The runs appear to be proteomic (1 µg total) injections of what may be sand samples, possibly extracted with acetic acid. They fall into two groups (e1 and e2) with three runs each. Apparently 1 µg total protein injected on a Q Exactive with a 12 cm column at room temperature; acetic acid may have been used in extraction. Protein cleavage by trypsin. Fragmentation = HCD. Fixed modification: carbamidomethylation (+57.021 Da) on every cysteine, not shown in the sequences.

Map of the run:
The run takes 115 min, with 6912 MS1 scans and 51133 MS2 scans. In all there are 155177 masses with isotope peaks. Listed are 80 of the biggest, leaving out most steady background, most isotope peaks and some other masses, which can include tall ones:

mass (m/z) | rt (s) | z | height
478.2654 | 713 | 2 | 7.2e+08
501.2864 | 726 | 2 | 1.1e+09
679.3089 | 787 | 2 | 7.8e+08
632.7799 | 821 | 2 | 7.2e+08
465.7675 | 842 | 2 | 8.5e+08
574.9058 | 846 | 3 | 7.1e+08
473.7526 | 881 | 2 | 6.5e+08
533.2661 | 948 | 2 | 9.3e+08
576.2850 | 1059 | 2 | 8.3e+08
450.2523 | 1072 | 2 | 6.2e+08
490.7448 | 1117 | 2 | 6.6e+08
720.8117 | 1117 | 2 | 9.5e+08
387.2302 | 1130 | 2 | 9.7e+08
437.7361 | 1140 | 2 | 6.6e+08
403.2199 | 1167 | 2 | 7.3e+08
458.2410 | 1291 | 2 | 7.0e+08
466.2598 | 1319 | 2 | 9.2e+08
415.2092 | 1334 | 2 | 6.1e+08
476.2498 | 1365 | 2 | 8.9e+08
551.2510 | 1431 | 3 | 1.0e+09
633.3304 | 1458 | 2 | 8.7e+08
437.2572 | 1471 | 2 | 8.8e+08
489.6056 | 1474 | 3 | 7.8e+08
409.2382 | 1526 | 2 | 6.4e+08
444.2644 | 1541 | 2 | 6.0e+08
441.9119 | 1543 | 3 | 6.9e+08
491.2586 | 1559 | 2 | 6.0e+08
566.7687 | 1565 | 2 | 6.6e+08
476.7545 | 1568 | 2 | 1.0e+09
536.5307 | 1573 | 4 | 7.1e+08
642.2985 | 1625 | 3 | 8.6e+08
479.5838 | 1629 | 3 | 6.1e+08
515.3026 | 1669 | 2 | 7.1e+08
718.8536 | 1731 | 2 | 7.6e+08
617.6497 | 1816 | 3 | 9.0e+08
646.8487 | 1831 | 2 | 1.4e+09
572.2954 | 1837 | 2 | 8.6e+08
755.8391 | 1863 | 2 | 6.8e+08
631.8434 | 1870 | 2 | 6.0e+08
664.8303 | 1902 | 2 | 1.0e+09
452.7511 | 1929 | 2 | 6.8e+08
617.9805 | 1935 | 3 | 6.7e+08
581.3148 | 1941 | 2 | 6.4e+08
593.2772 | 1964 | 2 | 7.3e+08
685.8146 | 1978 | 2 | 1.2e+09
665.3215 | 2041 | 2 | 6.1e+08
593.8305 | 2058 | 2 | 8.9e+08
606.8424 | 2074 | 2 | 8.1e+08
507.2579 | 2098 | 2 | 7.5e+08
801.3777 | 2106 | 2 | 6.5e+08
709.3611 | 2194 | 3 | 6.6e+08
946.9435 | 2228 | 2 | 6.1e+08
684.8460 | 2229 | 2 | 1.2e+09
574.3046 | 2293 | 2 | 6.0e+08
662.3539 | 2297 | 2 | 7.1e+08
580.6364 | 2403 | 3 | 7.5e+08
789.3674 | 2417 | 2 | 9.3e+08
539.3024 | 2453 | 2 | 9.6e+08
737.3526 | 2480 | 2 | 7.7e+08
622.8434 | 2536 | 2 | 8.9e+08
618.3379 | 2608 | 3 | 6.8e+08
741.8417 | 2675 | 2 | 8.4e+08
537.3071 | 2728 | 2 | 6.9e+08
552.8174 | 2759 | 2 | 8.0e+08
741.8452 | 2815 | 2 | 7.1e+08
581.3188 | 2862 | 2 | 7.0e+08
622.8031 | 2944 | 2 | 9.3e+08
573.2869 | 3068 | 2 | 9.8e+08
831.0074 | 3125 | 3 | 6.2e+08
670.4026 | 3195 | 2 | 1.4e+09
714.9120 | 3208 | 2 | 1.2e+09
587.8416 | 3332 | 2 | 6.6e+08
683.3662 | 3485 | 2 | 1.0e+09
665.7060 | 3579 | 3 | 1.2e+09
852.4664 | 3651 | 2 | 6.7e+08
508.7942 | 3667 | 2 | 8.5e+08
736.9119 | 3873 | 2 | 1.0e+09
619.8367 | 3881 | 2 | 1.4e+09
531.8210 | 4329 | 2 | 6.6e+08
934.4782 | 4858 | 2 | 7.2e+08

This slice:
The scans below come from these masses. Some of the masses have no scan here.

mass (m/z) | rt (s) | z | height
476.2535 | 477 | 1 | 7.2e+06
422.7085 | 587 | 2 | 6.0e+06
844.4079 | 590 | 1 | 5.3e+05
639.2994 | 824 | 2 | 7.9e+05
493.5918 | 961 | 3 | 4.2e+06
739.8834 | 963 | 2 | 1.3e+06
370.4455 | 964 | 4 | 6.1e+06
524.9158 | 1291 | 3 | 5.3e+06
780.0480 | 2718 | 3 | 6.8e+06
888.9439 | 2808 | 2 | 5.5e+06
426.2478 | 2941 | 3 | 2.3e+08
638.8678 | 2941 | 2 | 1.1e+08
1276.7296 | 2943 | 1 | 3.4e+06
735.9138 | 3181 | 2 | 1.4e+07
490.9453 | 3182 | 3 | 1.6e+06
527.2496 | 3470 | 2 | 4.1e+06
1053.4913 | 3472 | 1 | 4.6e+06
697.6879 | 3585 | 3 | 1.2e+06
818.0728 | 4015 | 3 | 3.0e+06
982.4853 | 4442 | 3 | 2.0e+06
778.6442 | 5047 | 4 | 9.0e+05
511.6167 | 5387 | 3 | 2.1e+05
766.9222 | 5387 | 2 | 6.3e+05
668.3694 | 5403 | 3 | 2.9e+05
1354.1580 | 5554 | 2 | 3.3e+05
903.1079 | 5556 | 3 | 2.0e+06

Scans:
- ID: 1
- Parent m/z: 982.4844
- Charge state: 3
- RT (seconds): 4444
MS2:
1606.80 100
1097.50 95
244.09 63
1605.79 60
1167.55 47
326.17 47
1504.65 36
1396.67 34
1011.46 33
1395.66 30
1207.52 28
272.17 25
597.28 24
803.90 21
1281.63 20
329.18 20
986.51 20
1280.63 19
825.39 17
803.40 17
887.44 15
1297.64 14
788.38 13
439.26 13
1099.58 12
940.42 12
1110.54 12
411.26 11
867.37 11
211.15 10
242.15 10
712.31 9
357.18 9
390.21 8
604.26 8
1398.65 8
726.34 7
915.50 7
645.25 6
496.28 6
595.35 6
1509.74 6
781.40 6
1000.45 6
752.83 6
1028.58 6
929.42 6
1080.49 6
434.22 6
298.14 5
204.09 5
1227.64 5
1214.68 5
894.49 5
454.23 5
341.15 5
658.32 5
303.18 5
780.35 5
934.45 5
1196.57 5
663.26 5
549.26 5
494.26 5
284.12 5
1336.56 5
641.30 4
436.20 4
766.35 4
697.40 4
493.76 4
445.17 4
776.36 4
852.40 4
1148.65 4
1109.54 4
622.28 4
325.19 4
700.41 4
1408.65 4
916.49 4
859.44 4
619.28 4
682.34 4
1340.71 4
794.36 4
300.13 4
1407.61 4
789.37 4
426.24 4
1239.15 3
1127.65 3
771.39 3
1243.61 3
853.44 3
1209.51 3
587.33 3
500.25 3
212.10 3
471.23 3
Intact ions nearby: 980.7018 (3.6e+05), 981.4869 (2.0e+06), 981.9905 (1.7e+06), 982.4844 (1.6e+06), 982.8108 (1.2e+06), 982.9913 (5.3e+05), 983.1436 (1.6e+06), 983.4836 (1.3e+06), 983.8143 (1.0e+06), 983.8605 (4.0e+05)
Annotated peaks:
1504.65: y13
1207.52: y10
986.51: b9
887.44: b8
1297.64: b24-NH3++
788.38: b7
1099.58: b10
867.37: y7
604.26: y10++
752.83: y13++
1227.64: b11
780.35: y6
494.26: b9++ iso1
1336.56: y11
641.30: b6
436.20: y3
493.76: b9++
622.28: y4
859.44: a8
1407.61: y12
Best candidate: AIHDFGFVVLQLTPAEPQDSGTWTCR
Certainty: 99%
Probably mixed in: ETAESYLGTTVNNAVVTVPAYFNDSQR [z=3] - y2 303.18, y3 390.21, y5 619.28, y6 766.35, y7 929.42, y8 1000.45, y9 1097.50, y10 1196.57

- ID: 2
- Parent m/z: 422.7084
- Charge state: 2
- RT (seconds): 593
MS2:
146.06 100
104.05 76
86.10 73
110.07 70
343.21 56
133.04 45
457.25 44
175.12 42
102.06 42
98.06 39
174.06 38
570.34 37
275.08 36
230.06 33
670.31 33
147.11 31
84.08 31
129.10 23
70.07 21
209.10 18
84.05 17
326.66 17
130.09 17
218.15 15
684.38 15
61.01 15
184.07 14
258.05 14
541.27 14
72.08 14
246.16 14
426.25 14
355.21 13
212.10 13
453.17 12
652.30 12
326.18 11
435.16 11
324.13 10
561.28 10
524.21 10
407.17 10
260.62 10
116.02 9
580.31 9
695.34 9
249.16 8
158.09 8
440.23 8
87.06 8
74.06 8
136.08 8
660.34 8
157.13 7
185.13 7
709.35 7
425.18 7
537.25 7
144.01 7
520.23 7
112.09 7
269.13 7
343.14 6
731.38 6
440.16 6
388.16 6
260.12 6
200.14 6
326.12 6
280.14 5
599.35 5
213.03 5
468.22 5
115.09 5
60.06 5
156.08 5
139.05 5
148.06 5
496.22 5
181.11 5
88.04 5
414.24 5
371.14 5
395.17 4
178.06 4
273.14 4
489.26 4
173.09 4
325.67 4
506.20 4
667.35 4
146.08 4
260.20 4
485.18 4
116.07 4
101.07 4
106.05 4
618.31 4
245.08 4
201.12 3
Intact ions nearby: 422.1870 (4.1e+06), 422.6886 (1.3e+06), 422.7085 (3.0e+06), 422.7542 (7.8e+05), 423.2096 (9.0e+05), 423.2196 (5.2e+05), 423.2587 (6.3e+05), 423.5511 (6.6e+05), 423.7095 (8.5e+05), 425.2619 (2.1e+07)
Annotated peaks:
86.10: immonium L/I
343.21: y3
133.04: a1
457.25: y4
175.12: y1
570.34: y5
275.08: b2
70.07: immonium P
684.38: y6
258.05: b2-NH3
246.16: y2
326.18: y3-NH3
158.09: y1-NH3
440.23: y4-NH3
87.06: immonium N
112.09: immonium R-NH3
388.16: b3
371.14: b3-NH3
667.35: y6-NH3
485.18: b4-NH3
Best candidate: CNINPAR
Certainty: 99%

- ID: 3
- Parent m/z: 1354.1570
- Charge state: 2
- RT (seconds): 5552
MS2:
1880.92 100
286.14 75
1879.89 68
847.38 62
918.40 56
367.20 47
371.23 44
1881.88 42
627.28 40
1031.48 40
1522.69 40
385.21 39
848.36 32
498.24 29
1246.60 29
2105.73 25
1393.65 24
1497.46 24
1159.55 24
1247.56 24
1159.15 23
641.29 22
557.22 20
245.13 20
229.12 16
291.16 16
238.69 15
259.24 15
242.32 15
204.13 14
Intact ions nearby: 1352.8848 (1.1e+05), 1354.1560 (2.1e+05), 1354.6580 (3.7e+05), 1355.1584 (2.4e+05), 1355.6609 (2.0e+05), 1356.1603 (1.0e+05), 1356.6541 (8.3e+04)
Annotated peaks:
286.14: b3
1879.89: y16
847.38: y7
918.40: y8
367.20: y3
627.28: y5
1031.48: y9
1522.69: y13
385.21: int(DGIV)
498.24: y4
1246.60: y11
1393.65: y12
1159.55: y10
245.13: int(PF)
229.12: b2
204.13: y2
Best candidate: IDGIVDAGSPFIEFSQLAGYEMYGK
Certainty: 98%

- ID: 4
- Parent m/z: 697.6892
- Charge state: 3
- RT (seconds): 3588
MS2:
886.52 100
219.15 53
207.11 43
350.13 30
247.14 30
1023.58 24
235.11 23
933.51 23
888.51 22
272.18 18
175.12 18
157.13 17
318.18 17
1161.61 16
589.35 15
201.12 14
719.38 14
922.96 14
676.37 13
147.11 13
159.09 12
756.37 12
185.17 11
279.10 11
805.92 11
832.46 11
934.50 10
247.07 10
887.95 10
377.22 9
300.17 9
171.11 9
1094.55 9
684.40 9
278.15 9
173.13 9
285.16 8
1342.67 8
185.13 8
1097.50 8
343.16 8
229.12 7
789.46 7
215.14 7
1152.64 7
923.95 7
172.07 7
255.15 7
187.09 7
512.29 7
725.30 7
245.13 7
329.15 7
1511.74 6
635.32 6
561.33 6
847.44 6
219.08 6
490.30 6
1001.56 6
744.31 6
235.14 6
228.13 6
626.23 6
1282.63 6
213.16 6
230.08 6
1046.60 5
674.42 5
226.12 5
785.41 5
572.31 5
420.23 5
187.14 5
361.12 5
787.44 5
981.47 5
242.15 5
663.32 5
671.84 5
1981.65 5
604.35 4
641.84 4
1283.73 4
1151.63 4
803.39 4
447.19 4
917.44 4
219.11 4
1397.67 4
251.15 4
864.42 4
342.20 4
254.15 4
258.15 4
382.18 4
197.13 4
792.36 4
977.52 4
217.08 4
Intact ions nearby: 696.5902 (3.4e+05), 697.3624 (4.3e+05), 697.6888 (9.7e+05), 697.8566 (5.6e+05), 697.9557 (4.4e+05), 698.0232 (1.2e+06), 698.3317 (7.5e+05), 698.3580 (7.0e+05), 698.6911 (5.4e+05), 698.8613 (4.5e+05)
Annotated peaks:
886.52: y8
219.15: a2
247.14: b2
1023.58: y9
175.12: y1
318.18: b3
589.35: y5
922.96: y16++
676.37: y6
756.37: y13++
805.92: y14++
300.17: b3-H2O
789.46: y7
512.29: y9++
329.15: int(VND)
1511.74: y13
361.12: int(NDM)
641.84: y11++
1151.63: y10
1397.67: b12-H2O
382.18: int(FAY)
792.36: b7-NH3
Best candidate: VFAYVNDMQHPLSPFAVR
Certainty: 99%
Probably mixed in: AYDLTLDNIVMK [z=2] - y1 147.11, b2 235.11, y2 278.15, b3 350.13, y3 377.22, y5 604.35, y6 719.38, y7 832.46, y8 933.51, y10 1161.61

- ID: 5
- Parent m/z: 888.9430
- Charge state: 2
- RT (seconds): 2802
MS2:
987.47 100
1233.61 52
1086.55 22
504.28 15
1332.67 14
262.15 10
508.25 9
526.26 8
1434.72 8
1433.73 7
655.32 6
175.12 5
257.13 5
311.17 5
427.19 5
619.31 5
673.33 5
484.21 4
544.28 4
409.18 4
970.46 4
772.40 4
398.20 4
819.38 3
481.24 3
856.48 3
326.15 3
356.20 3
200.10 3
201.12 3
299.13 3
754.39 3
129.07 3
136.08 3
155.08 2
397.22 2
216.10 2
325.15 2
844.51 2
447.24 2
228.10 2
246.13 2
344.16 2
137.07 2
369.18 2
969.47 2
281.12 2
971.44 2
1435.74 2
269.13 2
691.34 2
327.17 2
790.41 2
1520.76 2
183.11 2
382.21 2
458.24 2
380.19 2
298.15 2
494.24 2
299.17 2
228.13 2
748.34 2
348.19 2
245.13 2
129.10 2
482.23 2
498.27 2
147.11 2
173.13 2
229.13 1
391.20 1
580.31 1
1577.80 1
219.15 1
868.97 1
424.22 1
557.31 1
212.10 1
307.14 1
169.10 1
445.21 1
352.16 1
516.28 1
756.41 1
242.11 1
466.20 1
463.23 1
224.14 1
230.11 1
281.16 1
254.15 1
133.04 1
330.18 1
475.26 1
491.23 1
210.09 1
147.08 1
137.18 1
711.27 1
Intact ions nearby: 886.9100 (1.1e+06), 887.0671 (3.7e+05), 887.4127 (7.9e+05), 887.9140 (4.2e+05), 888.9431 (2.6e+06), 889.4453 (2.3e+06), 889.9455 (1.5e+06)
Annotated peaks:
987.47: y9
1233.61: y11
1086.55: y10
504.28: y4
1332.67: y12
262.15: y2
526.26: b7-H2O
1434.72: y13 iso1
1433.73: y13
175.12: y1
257.13: b4
427.19: b6-H2O
619.31: y5
673.33: b8-H2O
484.21: int(PAAED)
544.28: b7
970.46: y9-NH3
772.40: b9-H2O
819.38: y7
326.15: b5-H2O
200.10: b3
201.12: int(TV)
129.07: b2
216.10: int(AGS)
344.16: b5
369.18: int(PAAE)
969.47: y9-H2O
691.34: b8
790.41: b9
1520.76: y14
183.11: int(TV-H2O)
494.24: y9++
748.34: y6
348.19: int(TVF)
245.13: y2-NH3
173.13: int(TV-CO)
229.13: a4
391.20: y3
169.10: int(PA)
445.21: b6
516.28: a7
330.18: int(TVF-H2O)
Best candidate: GAAGSTVFVPAAEDIESR
Certainty: 99%

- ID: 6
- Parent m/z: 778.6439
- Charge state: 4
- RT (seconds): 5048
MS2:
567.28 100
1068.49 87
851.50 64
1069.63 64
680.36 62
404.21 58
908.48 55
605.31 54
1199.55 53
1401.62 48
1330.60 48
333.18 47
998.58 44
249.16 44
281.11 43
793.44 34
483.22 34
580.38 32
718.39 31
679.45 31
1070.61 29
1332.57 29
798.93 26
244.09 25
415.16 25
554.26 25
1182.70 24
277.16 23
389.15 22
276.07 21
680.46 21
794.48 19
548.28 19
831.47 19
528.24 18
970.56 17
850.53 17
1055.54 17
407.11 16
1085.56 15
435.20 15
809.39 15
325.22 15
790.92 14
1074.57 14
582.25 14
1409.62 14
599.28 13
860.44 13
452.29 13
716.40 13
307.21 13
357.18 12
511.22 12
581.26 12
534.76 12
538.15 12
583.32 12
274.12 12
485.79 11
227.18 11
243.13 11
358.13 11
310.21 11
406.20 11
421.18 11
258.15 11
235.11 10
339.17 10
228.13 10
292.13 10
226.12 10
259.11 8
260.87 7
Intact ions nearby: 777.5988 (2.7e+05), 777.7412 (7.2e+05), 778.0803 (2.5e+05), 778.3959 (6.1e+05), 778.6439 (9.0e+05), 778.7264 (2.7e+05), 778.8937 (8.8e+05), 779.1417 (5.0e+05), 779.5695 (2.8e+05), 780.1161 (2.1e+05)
Annotated peaks:
567.28: y5
1068.49: y9
851.50: b9
680.36: y6
404.21: y4
908.48: y8
1199.55: y10
1401.62: y12
1330.60: y11
333.18: y3
998.58: b10
249.16: int(IY-CO)
793.44: y7
580.38: b6
679.45: b7
798.93: b17++
244.09: int(NE)
1182.70: b12
277.16: int(IY)
389.15: int(CDI)
276.07: int(CD)
794.48: b8
407.11: int(MCD)
325.22: b3
452.29: int(PVIAA)
307.21: b3-H2O
357.18: int(NEL)
534.76: y9++
538.15: int(MMCD)
583.32: b12-NH3++
227.18: int(II)
243.13: int(EL)
310.21: int(PVI)
421.18: int(YAGE)
258.15: y2-H2O
235.11: int(YA)
339.17: int(NEL-H2O)
228.13: int(LGG)
292.13: int(YAG)
Best candidate: KPVIAAVN[Deamidated]GFALGGGNELAMMCDIIYAGEK isolated at M+1
Certainty: 90%

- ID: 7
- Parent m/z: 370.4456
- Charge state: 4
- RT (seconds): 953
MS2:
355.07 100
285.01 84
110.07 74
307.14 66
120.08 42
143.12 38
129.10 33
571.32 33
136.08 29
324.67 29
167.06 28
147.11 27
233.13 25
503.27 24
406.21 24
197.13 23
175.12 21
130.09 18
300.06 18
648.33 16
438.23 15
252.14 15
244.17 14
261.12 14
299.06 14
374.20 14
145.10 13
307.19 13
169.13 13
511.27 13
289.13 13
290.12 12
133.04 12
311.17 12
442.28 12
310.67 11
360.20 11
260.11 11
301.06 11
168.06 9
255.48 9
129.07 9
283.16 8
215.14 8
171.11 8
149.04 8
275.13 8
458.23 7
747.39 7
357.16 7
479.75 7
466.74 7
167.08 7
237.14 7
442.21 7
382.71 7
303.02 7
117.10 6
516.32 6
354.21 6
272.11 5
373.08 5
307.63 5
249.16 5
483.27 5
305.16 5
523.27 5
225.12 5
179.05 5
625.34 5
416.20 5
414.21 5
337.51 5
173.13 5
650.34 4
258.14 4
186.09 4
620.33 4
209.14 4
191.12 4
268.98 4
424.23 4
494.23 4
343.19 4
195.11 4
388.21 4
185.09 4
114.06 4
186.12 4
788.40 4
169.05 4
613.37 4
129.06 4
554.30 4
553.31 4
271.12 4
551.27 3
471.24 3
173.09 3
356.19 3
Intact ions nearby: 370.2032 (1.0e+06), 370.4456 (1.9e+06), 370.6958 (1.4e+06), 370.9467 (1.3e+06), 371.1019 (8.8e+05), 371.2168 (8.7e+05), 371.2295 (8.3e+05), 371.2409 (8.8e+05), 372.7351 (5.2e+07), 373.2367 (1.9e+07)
Annotated peaks:
110.07: immonium H
307.14: y2
129.10: y1-H2O
136.08: immonium Y
324.67: b5++
147.11: y1
233.13: a2
503.27: y4
406.21: y3
130.09: y1-NH3
648.33: b5
438.23: b7++
252.14: y4++
261.12: b2
511.27: b4
289.13: y2-H2O
290.12: y2-NH3
133.04: immonium C(cam)
747.39: b6
357.16: int(PVC)
479.75: b8-H2O++
483.27: a4
414.21: int(YIH)
620.33: a5
388.21: int(IHH)
551.27: int(YIHH)
Best candidate: PYIHHVQTPVCK
Certainty: 99%

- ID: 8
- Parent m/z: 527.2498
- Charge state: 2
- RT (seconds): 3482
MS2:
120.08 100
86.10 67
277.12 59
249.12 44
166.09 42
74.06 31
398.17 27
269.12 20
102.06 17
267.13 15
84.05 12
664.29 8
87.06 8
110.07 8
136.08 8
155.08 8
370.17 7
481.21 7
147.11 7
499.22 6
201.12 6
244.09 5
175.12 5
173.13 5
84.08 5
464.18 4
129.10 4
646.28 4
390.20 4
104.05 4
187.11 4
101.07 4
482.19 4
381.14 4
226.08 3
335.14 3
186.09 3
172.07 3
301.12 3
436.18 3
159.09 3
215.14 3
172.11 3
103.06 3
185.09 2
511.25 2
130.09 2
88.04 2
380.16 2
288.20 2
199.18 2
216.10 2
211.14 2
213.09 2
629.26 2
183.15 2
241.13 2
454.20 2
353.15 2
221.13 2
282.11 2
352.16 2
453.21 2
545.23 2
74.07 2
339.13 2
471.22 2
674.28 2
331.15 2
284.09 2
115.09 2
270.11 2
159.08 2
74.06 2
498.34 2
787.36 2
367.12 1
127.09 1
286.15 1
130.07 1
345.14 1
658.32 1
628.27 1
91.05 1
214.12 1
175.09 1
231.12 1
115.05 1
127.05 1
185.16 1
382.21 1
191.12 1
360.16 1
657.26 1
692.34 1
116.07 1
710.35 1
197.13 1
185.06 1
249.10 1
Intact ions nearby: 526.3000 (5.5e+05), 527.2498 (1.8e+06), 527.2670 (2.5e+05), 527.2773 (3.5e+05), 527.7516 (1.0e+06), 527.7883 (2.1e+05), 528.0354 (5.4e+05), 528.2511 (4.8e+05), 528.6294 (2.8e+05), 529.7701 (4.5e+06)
Annotated peaks:
120.08: immonium F
86.10: immonium L/I
277.12: b2
249.12: a2
166.09: y1
74.06: immonium T
398.17: int(PGNE)
269.12: int(PGN)
102.06: immonium E
267.13: y2
84.05: immonium E-H2O
664.29: y6
87.06: immonium N
155.08: int(PG)
499.22: int(PGNET)
244.09: int(NE)
646.28: y6-H2O
390.20: b3
226.08: int(NE-H2O)
172.07: int(GN)
301.12: int(GNE)
216.10: int(NE-CO)
211.14: int(IP)
183.15: int(IP-CO)
787.36: b7
127.09: int(PG-CO)
345.14: int(NET)
658.32: b6
382.21: int(IPGN)
Best candidate: FEIPGNETF
Certainty: 95%

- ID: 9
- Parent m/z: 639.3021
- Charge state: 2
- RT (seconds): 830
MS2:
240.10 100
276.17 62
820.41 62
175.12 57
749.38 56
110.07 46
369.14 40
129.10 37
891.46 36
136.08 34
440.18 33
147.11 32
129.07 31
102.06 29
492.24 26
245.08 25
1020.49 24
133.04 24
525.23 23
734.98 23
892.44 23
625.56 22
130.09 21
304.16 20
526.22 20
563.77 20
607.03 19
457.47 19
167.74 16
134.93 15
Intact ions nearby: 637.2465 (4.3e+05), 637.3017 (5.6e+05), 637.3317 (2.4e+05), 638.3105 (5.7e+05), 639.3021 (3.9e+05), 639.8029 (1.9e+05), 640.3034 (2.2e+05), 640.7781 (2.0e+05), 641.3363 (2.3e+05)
Annotated peaks:
240.10: b2-H2O
276.17: y2
820.41: y8
175.12: y1
749.38: y7
369.14: b3-H2O
891.46: y9
440.18: b4-H2O
102.06: a1
492.24: y4
1020.49: y10
Best candidate: EQEAASAVTDTR
Certainty: 99%

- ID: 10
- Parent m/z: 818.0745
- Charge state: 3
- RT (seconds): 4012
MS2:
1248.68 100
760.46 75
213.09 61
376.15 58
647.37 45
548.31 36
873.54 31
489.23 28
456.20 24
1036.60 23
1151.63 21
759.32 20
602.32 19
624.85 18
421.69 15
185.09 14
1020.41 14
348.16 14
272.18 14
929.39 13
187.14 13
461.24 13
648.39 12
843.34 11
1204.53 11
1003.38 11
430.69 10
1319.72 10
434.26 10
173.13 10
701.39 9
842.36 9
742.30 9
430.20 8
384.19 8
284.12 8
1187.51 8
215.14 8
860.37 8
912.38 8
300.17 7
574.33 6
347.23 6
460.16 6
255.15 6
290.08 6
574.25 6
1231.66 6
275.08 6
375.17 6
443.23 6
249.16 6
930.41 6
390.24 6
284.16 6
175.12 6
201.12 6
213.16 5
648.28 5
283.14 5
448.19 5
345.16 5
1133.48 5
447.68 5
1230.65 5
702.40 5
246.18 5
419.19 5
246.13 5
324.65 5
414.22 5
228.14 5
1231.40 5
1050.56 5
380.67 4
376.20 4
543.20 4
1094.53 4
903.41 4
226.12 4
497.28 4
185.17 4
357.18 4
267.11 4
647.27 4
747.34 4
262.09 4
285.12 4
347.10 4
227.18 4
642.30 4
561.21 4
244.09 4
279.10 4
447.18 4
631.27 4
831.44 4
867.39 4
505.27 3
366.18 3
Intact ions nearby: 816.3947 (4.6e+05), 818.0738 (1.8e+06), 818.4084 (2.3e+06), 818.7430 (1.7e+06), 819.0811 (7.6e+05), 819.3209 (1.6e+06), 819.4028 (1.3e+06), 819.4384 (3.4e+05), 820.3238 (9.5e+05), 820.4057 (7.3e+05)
Annotated peaks:
1248.68: y11
760.46: y7
213.09: int(PD)
376.15: int(PDY)
647.37: y6
548.31: y5
873.54: y8
489.23: int(PDYI)
1036.60: y9
1151.63: y10
759.32: b6
602.32: int(PDYIL)
624.85: y11++
185.09: int(PD-CO)
1020.41: b8
272.18: a2
843.34: b7-NH3
1204.53: b10
1003.38: b8-NH3
1319.72: y12
434.26: y4
173.13: int(TV-CO)
701.39: int(PDYILV)
842.36: b7-H2O
742.30: b6-NH3
284.12: int(APD)
860.37: b7
300.17: b2
347.23: y3
460.16: int(NCGQ)
574.25: b4
1231.66: y11-NH3
275.08: int(NC)
375.17: int(TCL)
390.24: int(YIL)
201.12: int(TV)
213.16: int(LV)
345.16: int(CLA)
1133.48: b9
246.18: y2
414.22: b3
228.14: int(LN)
185.17: int(LV-CO)
262.09: int(TC)
227.18: int(IL)
279.10: int(DY)
631.27: b5
Best candidate: WLNCGQTCLAPDYILVNSTVK
Certainty: 99%

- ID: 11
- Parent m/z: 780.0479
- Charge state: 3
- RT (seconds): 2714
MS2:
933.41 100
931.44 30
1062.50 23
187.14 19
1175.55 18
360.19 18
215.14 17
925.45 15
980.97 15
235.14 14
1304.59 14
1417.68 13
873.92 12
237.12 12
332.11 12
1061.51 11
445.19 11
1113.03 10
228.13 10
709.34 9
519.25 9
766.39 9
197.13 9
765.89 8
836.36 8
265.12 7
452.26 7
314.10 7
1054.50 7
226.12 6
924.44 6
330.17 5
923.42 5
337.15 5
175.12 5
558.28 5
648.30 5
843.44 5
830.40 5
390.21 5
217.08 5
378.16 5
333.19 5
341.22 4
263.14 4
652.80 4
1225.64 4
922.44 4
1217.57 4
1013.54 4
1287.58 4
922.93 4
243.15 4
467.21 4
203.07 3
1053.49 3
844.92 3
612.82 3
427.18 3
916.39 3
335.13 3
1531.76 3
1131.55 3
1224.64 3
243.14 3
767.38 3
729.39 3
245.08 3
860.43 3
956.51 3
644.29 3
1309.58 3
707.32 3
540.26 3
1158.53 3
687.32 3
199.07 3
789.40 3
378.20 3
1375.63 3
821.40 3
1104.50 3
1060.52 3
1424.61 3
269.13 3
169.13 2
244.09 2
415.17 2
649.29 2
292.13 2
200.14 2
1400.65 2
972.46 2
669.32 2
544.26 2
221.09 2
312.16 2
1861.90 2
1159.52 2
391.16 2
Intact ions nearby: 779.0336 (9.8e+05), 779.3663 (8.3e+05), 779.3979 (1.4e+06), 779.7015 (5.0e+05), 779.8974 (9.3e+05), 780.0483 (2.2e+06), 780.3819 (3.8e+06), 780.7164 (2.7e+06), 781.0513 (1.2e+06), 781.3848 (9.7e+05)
Annotated peaks:
933.41: y8
931.44: y16++
1062.50: y18++
187.14: a2
1175.55: y10
360.19: b3-H2O
215.14: b2
980.97: y17++
235.14: int(YV-CO)
1304.59: y11
1417.68: y12
873.92: y15++
237.12: int(TY-CO)
332.11: int(DSE)
1061.51: y9
445.19: int(DSEL)
1113.03: y19++
709.34: y12++
519.25: y4
766.39: y13++ iso1
197.13: b2-H2O
765.89: y13++
836.36: y7
265.12: int(TY)
314.10: int(DSE-H2O)
330.17: int(SEL)
175.12: y1
648.30: y5
830.40: y14++
390.21: y3
217.08: int(SE)
378.16: int(YVD)
263.14: int(YV)
652.80: y11++
1287.58: y11-NH3
922.93: y16-NH3++
243.15: int(NK)
467.21: y8++
203.07: int(DS)
1053.49: y18-H2O++
916.39: y8-NH3
243.14: int(EL)
644.29: y11-NH3++
1158.53: y10-NH3
199.07: int(SE-H2O)
378.20: b3
821.40: y14-H2O++
1104.50: y19-NH3++
244.09: int(EN)
415.17: int(PGME)
1400.65: y12-NH3
972.46: y17-NH3++
312.16: int(SEL-H2O)
Best candidate: ITYVDSELLENKPGMEEQSR
Certainty: 99%
Probably mixed in: ALDEAEAALEAEEAK [z=2] - y7 789.40, y8 860.43, y10 1060.52, y11 1131.55, y13 1375.63

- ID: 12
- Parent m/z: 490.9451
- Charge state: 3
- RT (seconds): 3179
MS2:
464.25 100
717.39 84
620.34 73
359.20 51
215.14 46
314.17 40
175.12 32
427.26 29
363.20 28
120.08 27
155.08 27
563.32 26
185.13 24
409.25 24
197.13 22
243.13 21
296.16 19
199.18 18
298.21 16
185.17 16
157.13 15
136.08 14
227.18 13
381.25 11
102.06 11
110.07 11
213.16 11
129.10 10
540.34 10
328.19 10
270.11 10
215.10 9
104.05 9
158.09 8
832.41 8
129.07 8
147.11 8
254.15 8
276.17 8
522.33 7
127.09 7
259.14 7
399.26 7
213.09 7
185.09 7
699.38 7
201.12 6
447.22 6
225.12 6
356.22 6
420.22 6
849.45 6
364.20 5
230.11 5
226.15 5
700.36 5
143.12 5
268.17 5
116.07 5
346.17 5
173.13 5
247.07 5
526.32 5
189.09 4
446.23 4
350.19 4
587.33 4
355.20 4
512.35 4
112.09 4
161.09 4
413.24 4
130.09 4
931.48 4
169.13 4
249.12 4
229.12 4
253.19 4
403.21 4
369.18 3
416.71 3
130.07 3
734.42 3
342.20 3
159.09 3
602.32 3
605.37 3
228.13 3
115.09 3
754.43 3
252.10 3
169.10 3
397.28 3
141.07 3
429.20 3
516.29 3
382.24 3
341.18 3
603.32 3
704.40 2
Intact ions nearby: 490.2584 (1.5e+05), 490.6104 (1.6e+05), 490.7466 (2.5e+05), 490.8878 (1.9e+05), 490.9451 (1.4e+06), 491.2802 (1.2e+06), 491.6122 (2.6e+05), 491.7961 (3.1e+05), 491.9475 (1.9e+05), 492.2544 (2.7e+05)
Annotated peaks:
464.25: y4
717.39: y7
620.34: y6
359.20: y7++
215.14: a2
314.17: b3
175.12: y1
427.26: b4
363.20: y3
155.08: int(PG)
563.32: y5
185.13: int(IA)
409.25: b4-H2O
243.13: b2
296.16: b3-H2O
199.18: int(LL-CO)
298.21: int(IAL)
185.17: int(LV-CO)
157.13: int(IA-CO)
227.18: int(LL)
102.06: a1
213.16: int(LV)
540.34: b5
328.19: int(LVD)
270.11: int(DPG)
215.10: int(VD)
158.09: y1-NH3
832.41: y8
254.15: int(PGV)
276.17: y2
522.33: b5-H2O
127.09: int(PG-CO)
259.14: y2-NH3
399.26: a4
213.09: int(DP)
185.09: int(DP-CO)
699.38: y7-H2O
201.12: int(VT)
447.22: y4-NH3
225.12: b2-H2O
700.36: y7-NH3
346.17: y3-NH3
173.13: int(VT-CO)
189.09: int(TS)
446.23: y4-H2O
350.19: y7-H2O++
355.20: int(PGVT)
512.35: a5
112.09: immonium R-NH3
161.09: int(TS-CO)
369.18: int(VDPG)
416.71: y8++
602.32: y6-H2O
754.43: b7
397.28: int(ALLV)
603.32: y6-NH3
Best candidate: EIALLVDPGVTSTR
Certainty: 99%

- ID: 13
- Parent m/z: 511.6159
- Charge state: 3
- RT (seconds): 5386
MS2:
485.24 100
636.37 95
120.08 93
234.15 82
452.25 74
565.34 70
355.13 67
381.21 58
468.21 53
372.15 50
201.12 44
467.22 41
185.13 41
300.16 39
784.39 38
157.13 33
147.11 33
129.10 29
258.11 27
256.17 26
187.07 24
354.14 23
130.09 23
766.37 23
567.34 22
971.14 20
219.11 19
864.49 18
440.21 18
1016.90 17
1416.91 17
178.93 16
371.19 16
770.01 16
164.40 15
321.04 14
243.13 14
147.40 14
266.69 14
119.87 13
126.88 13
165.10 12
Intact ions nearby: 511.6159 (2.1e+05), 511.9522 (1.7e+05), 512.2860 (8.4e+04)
Annotated peaks:
485.24: b4
636.37: y6
120.08: immonium F
234.15: y2
452.25: y4
565.34: y5
355.13: b3-NH3
381.21: y3
468.21: b4-NH3
372.15: b3
467.22: b4-H2O
185.13: int(IA)
300.16: int(IAD)
784.39: b7
157.13: int(IA-CO)
147.11: y1
129.10: y1-H2O
258.11: b2
256.17: int(ALA)
187.07: int(AD)
354.14: b3-H2O
130.09: y1-NH3
766.37: b7-H2O
219.11: int(AF)
864.49: y8
371.19: int(ADLA)
Best candidate: QENLIADLALAFSK
Certainty: 99%

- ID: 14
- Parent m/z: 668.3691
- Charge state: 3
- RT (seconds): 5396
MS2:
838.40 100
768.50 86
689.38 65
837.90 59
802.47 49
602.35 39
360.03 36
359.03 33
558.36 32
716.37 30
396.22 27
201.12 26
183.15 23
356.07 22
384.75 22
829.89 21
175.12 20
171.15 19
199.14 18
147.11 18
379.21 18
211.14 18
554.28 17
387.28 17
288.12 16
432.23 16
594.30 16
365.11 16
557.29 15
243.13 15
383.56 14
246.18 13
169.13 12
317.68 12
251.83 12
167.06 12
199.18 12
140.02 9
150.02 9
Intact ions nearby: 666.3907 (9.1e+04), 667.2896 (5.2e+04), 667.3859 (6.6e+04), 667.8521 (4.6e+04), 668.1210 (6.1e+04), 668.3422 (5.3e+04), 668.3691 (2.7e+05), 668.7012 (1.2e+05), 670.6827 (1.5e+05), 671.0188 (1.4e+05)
Annotated peaks: none
Best candidate: none found

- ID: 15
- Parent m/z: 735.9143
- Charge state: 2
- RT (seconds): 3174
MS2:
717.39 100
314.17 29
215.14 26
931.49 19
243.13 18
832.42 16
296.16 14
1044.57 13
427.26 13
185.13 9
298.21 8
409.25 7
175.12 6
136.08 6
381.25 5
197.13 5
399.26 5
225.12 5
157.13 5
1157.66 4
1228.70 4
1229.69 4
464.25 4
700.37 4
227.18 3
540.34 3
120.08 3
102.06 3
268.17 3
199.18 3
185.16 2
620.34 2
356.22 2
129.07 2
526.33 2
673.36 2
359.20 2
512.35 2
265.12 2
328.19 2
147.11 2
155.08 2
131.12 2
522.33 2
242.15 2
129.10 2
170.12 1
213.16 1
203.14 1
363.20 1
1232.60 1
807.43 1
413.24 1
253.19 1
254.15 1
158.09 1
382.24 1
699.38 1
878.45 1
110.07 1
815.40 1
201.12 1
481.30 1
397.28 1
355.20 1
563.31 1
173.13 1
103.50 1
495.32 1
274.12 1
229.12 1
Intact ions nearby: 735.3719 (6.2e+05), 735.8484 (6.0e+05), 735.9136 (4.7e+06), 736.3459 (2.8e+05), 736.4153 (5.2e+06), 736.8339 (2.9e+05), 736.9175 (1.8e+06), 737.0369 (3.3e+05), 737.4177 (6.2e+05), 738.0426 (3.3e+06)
The same neutral mass as scan 12, in a different charge state and at about the same time. Shared peaks include scan 12's y1, y3, y4, y5, y6, y7, y7++ and y8.
Annotated peaks:
717.39: y7
314.17: b3
215.14: a2
931.49: y9
243.13: b2
832.42: y8
296.16: b3-H2O
1044.57: y10
427.26: b4
185.13: int(IA)
298.21: int(IAL)
409.25: b4-H2O
175.12: y1
399.26: a4
225.12: b2-H2O
157.13: int(IA-CO)
1228.70: y12
464.25: y4
227.18: int(LL)
540.34: b5
102.06: a1
199.18: int(LL-CO)
185.16: int(LV-CO)
620.34: y6
359.20: y7++
328.19: int(LVD)
155.08: int(PG)
522.33: b5-H2O
213.16: int(LV)
363.20: y3
254.15: int(PGV)
158.09: y1-NH3
699.38: y7-H2O
201.12: int(VT)
397.28: int(ALLV)
355.20: int(PGVT)
563.31: y5
173.13: int(VT-CO)
Best candidate: EIALLVDPGVTSTR
Certainty: 99%

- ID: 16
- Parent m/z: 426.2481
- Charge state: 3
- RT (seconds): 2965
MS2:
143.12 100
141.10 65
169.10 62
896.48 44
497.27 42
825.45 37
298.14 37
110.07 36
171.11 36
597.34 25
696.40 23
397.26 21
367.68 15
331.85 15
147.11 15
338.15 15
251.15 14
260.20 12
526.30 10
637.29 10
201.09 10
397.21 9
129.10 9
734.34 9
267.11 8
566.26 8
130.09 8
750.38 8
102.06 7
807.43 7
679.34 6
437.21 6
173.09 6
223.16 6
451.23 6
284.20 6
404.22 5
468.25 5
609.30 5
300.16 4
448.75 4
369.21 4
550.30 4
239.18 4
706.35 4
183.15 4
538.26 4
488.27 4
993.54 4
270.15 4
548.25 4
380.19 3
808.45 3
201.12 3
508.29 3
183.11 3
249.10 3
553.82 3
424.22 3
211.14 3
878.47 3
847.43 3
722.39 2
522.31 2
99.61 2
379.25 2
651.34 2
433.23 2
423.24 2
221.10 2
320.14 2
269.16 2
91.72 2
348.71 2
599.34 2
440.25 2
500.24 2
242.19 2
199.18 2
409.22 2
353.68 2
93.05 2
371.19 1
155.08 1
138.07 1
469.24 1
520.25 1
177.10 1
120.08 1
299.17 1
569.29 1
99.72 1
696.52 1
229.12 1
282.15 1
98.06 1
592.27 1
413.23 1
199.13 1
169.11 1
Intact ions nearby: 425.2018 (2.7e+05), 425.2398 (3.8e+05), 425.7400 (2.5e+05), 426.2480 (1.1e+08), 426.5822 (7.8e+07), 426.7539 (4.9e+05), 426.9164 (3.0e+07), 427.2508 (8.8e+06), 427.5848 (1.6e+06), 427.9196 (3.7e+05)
Annotated peaks:
143.12: a2
141.10: int(PA-CO)
169.10: int(PA)
896.48: y8
497.27: y9++
825.45: y7
298.14: int(PAE)
110.07: immonium H
171.11: b2
597.34: y5
696.40: y6
397.26: y3
331.85: y9+++
147.11: y1
338.15: int(AEH)
251.15: int(HL)
260.20: y2
526.30: y4
201.09: int(AE)
397.21: int(PAEV)
129.10: y1-H2O
267.11: int(EH)
130.09: y1-NH3
102.06: immonium E
807.43: y7-H2O
437.21: int(VAEH)
173.09: int(AE-CO)
223.16: int(HL-CO)
451.23: int(AEHL)
284.20: b3
404.22: y7-H2O++
468.25: int(PAEVA)
300.16: int(AEV)
448.75: y8++
183.15: int(IP-CO)
488.27: y9-H2O++
993.54: y9
380.19: int(EHL)
201.12: int(EV-CO)
508.29: y4-H2O
249.10: int(EH-H2O)
553.82: y10++
211.14: int(IP)
878.47: y8-H2O
379.25: y3-H2O
320.14: int(AEH-H2O)
348.71: y6++
242.19: y2-H2O
371.19: int(AEVA)
299.17: y5++
229.12: int(EV)
282.15: int(AEV-H2O)
413.23: y7++
199.13: y3++
Best candidate: GLIPAEVAEHLK
Certainty: 99%

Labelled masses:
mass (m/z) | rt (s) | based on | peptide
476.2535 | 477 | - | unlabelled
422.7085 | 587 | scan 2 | CNINPAR
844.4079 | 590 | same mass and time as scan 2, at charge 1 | CNINPAR
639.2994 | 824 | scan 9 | EQEAASAVTDTR
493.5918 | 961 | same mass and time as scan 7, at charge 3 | PYIHHVQTPVCK
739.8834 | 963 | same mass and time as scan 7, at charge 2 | PYIHHVQTPVCK
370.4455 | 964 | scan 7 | PYIHHVQTPVCK
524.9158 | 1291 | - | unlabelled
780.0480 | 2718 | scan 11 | ITYVDSELLENKPGMEEQSR
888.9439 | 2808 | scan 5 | GAAGSTVFVPAAEDIESR
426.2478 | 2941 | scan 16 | GLIPAEVAEHLK
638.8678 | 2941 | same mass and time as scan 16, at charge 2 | GLIPAEVAEHLK
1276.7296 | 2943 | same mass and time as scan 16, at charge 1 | GLIPAEVAEHLK
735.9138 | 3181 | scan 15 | EIALLVDPGVTSTR
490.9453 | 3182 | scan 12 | EIALLVDPGVTSTR
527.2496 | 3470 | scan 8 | FEIPGNETF
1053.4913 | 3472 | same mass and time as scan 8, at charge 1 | FEIPGNETF
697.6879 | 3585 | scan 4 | VFAYVNDMQHPLSPFAVR
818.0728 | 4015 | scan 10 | WLNCGQTCLAPDYILVNSTVK
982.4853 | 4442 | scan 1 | AIHDFGFVVLQLTPAEPQDSGTWTCR
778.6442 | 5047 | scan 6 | KPVIAAVN[Deamidated]GFALGGGNELAMMCDIIYAGEK isolated at M+1
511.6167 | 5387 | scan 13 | QENLIADLALAFSK
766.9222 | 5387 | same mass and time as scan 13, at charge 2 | QENLIADLALAFSK
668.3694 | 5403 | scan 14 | unlabelled
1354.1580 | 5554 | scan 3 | IDGIVDAGSPFIEFSQLAGYEMYGK
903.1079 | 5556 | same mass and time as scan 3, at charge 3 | IDGIVDAGSPFIEFSQLAGYEMYGK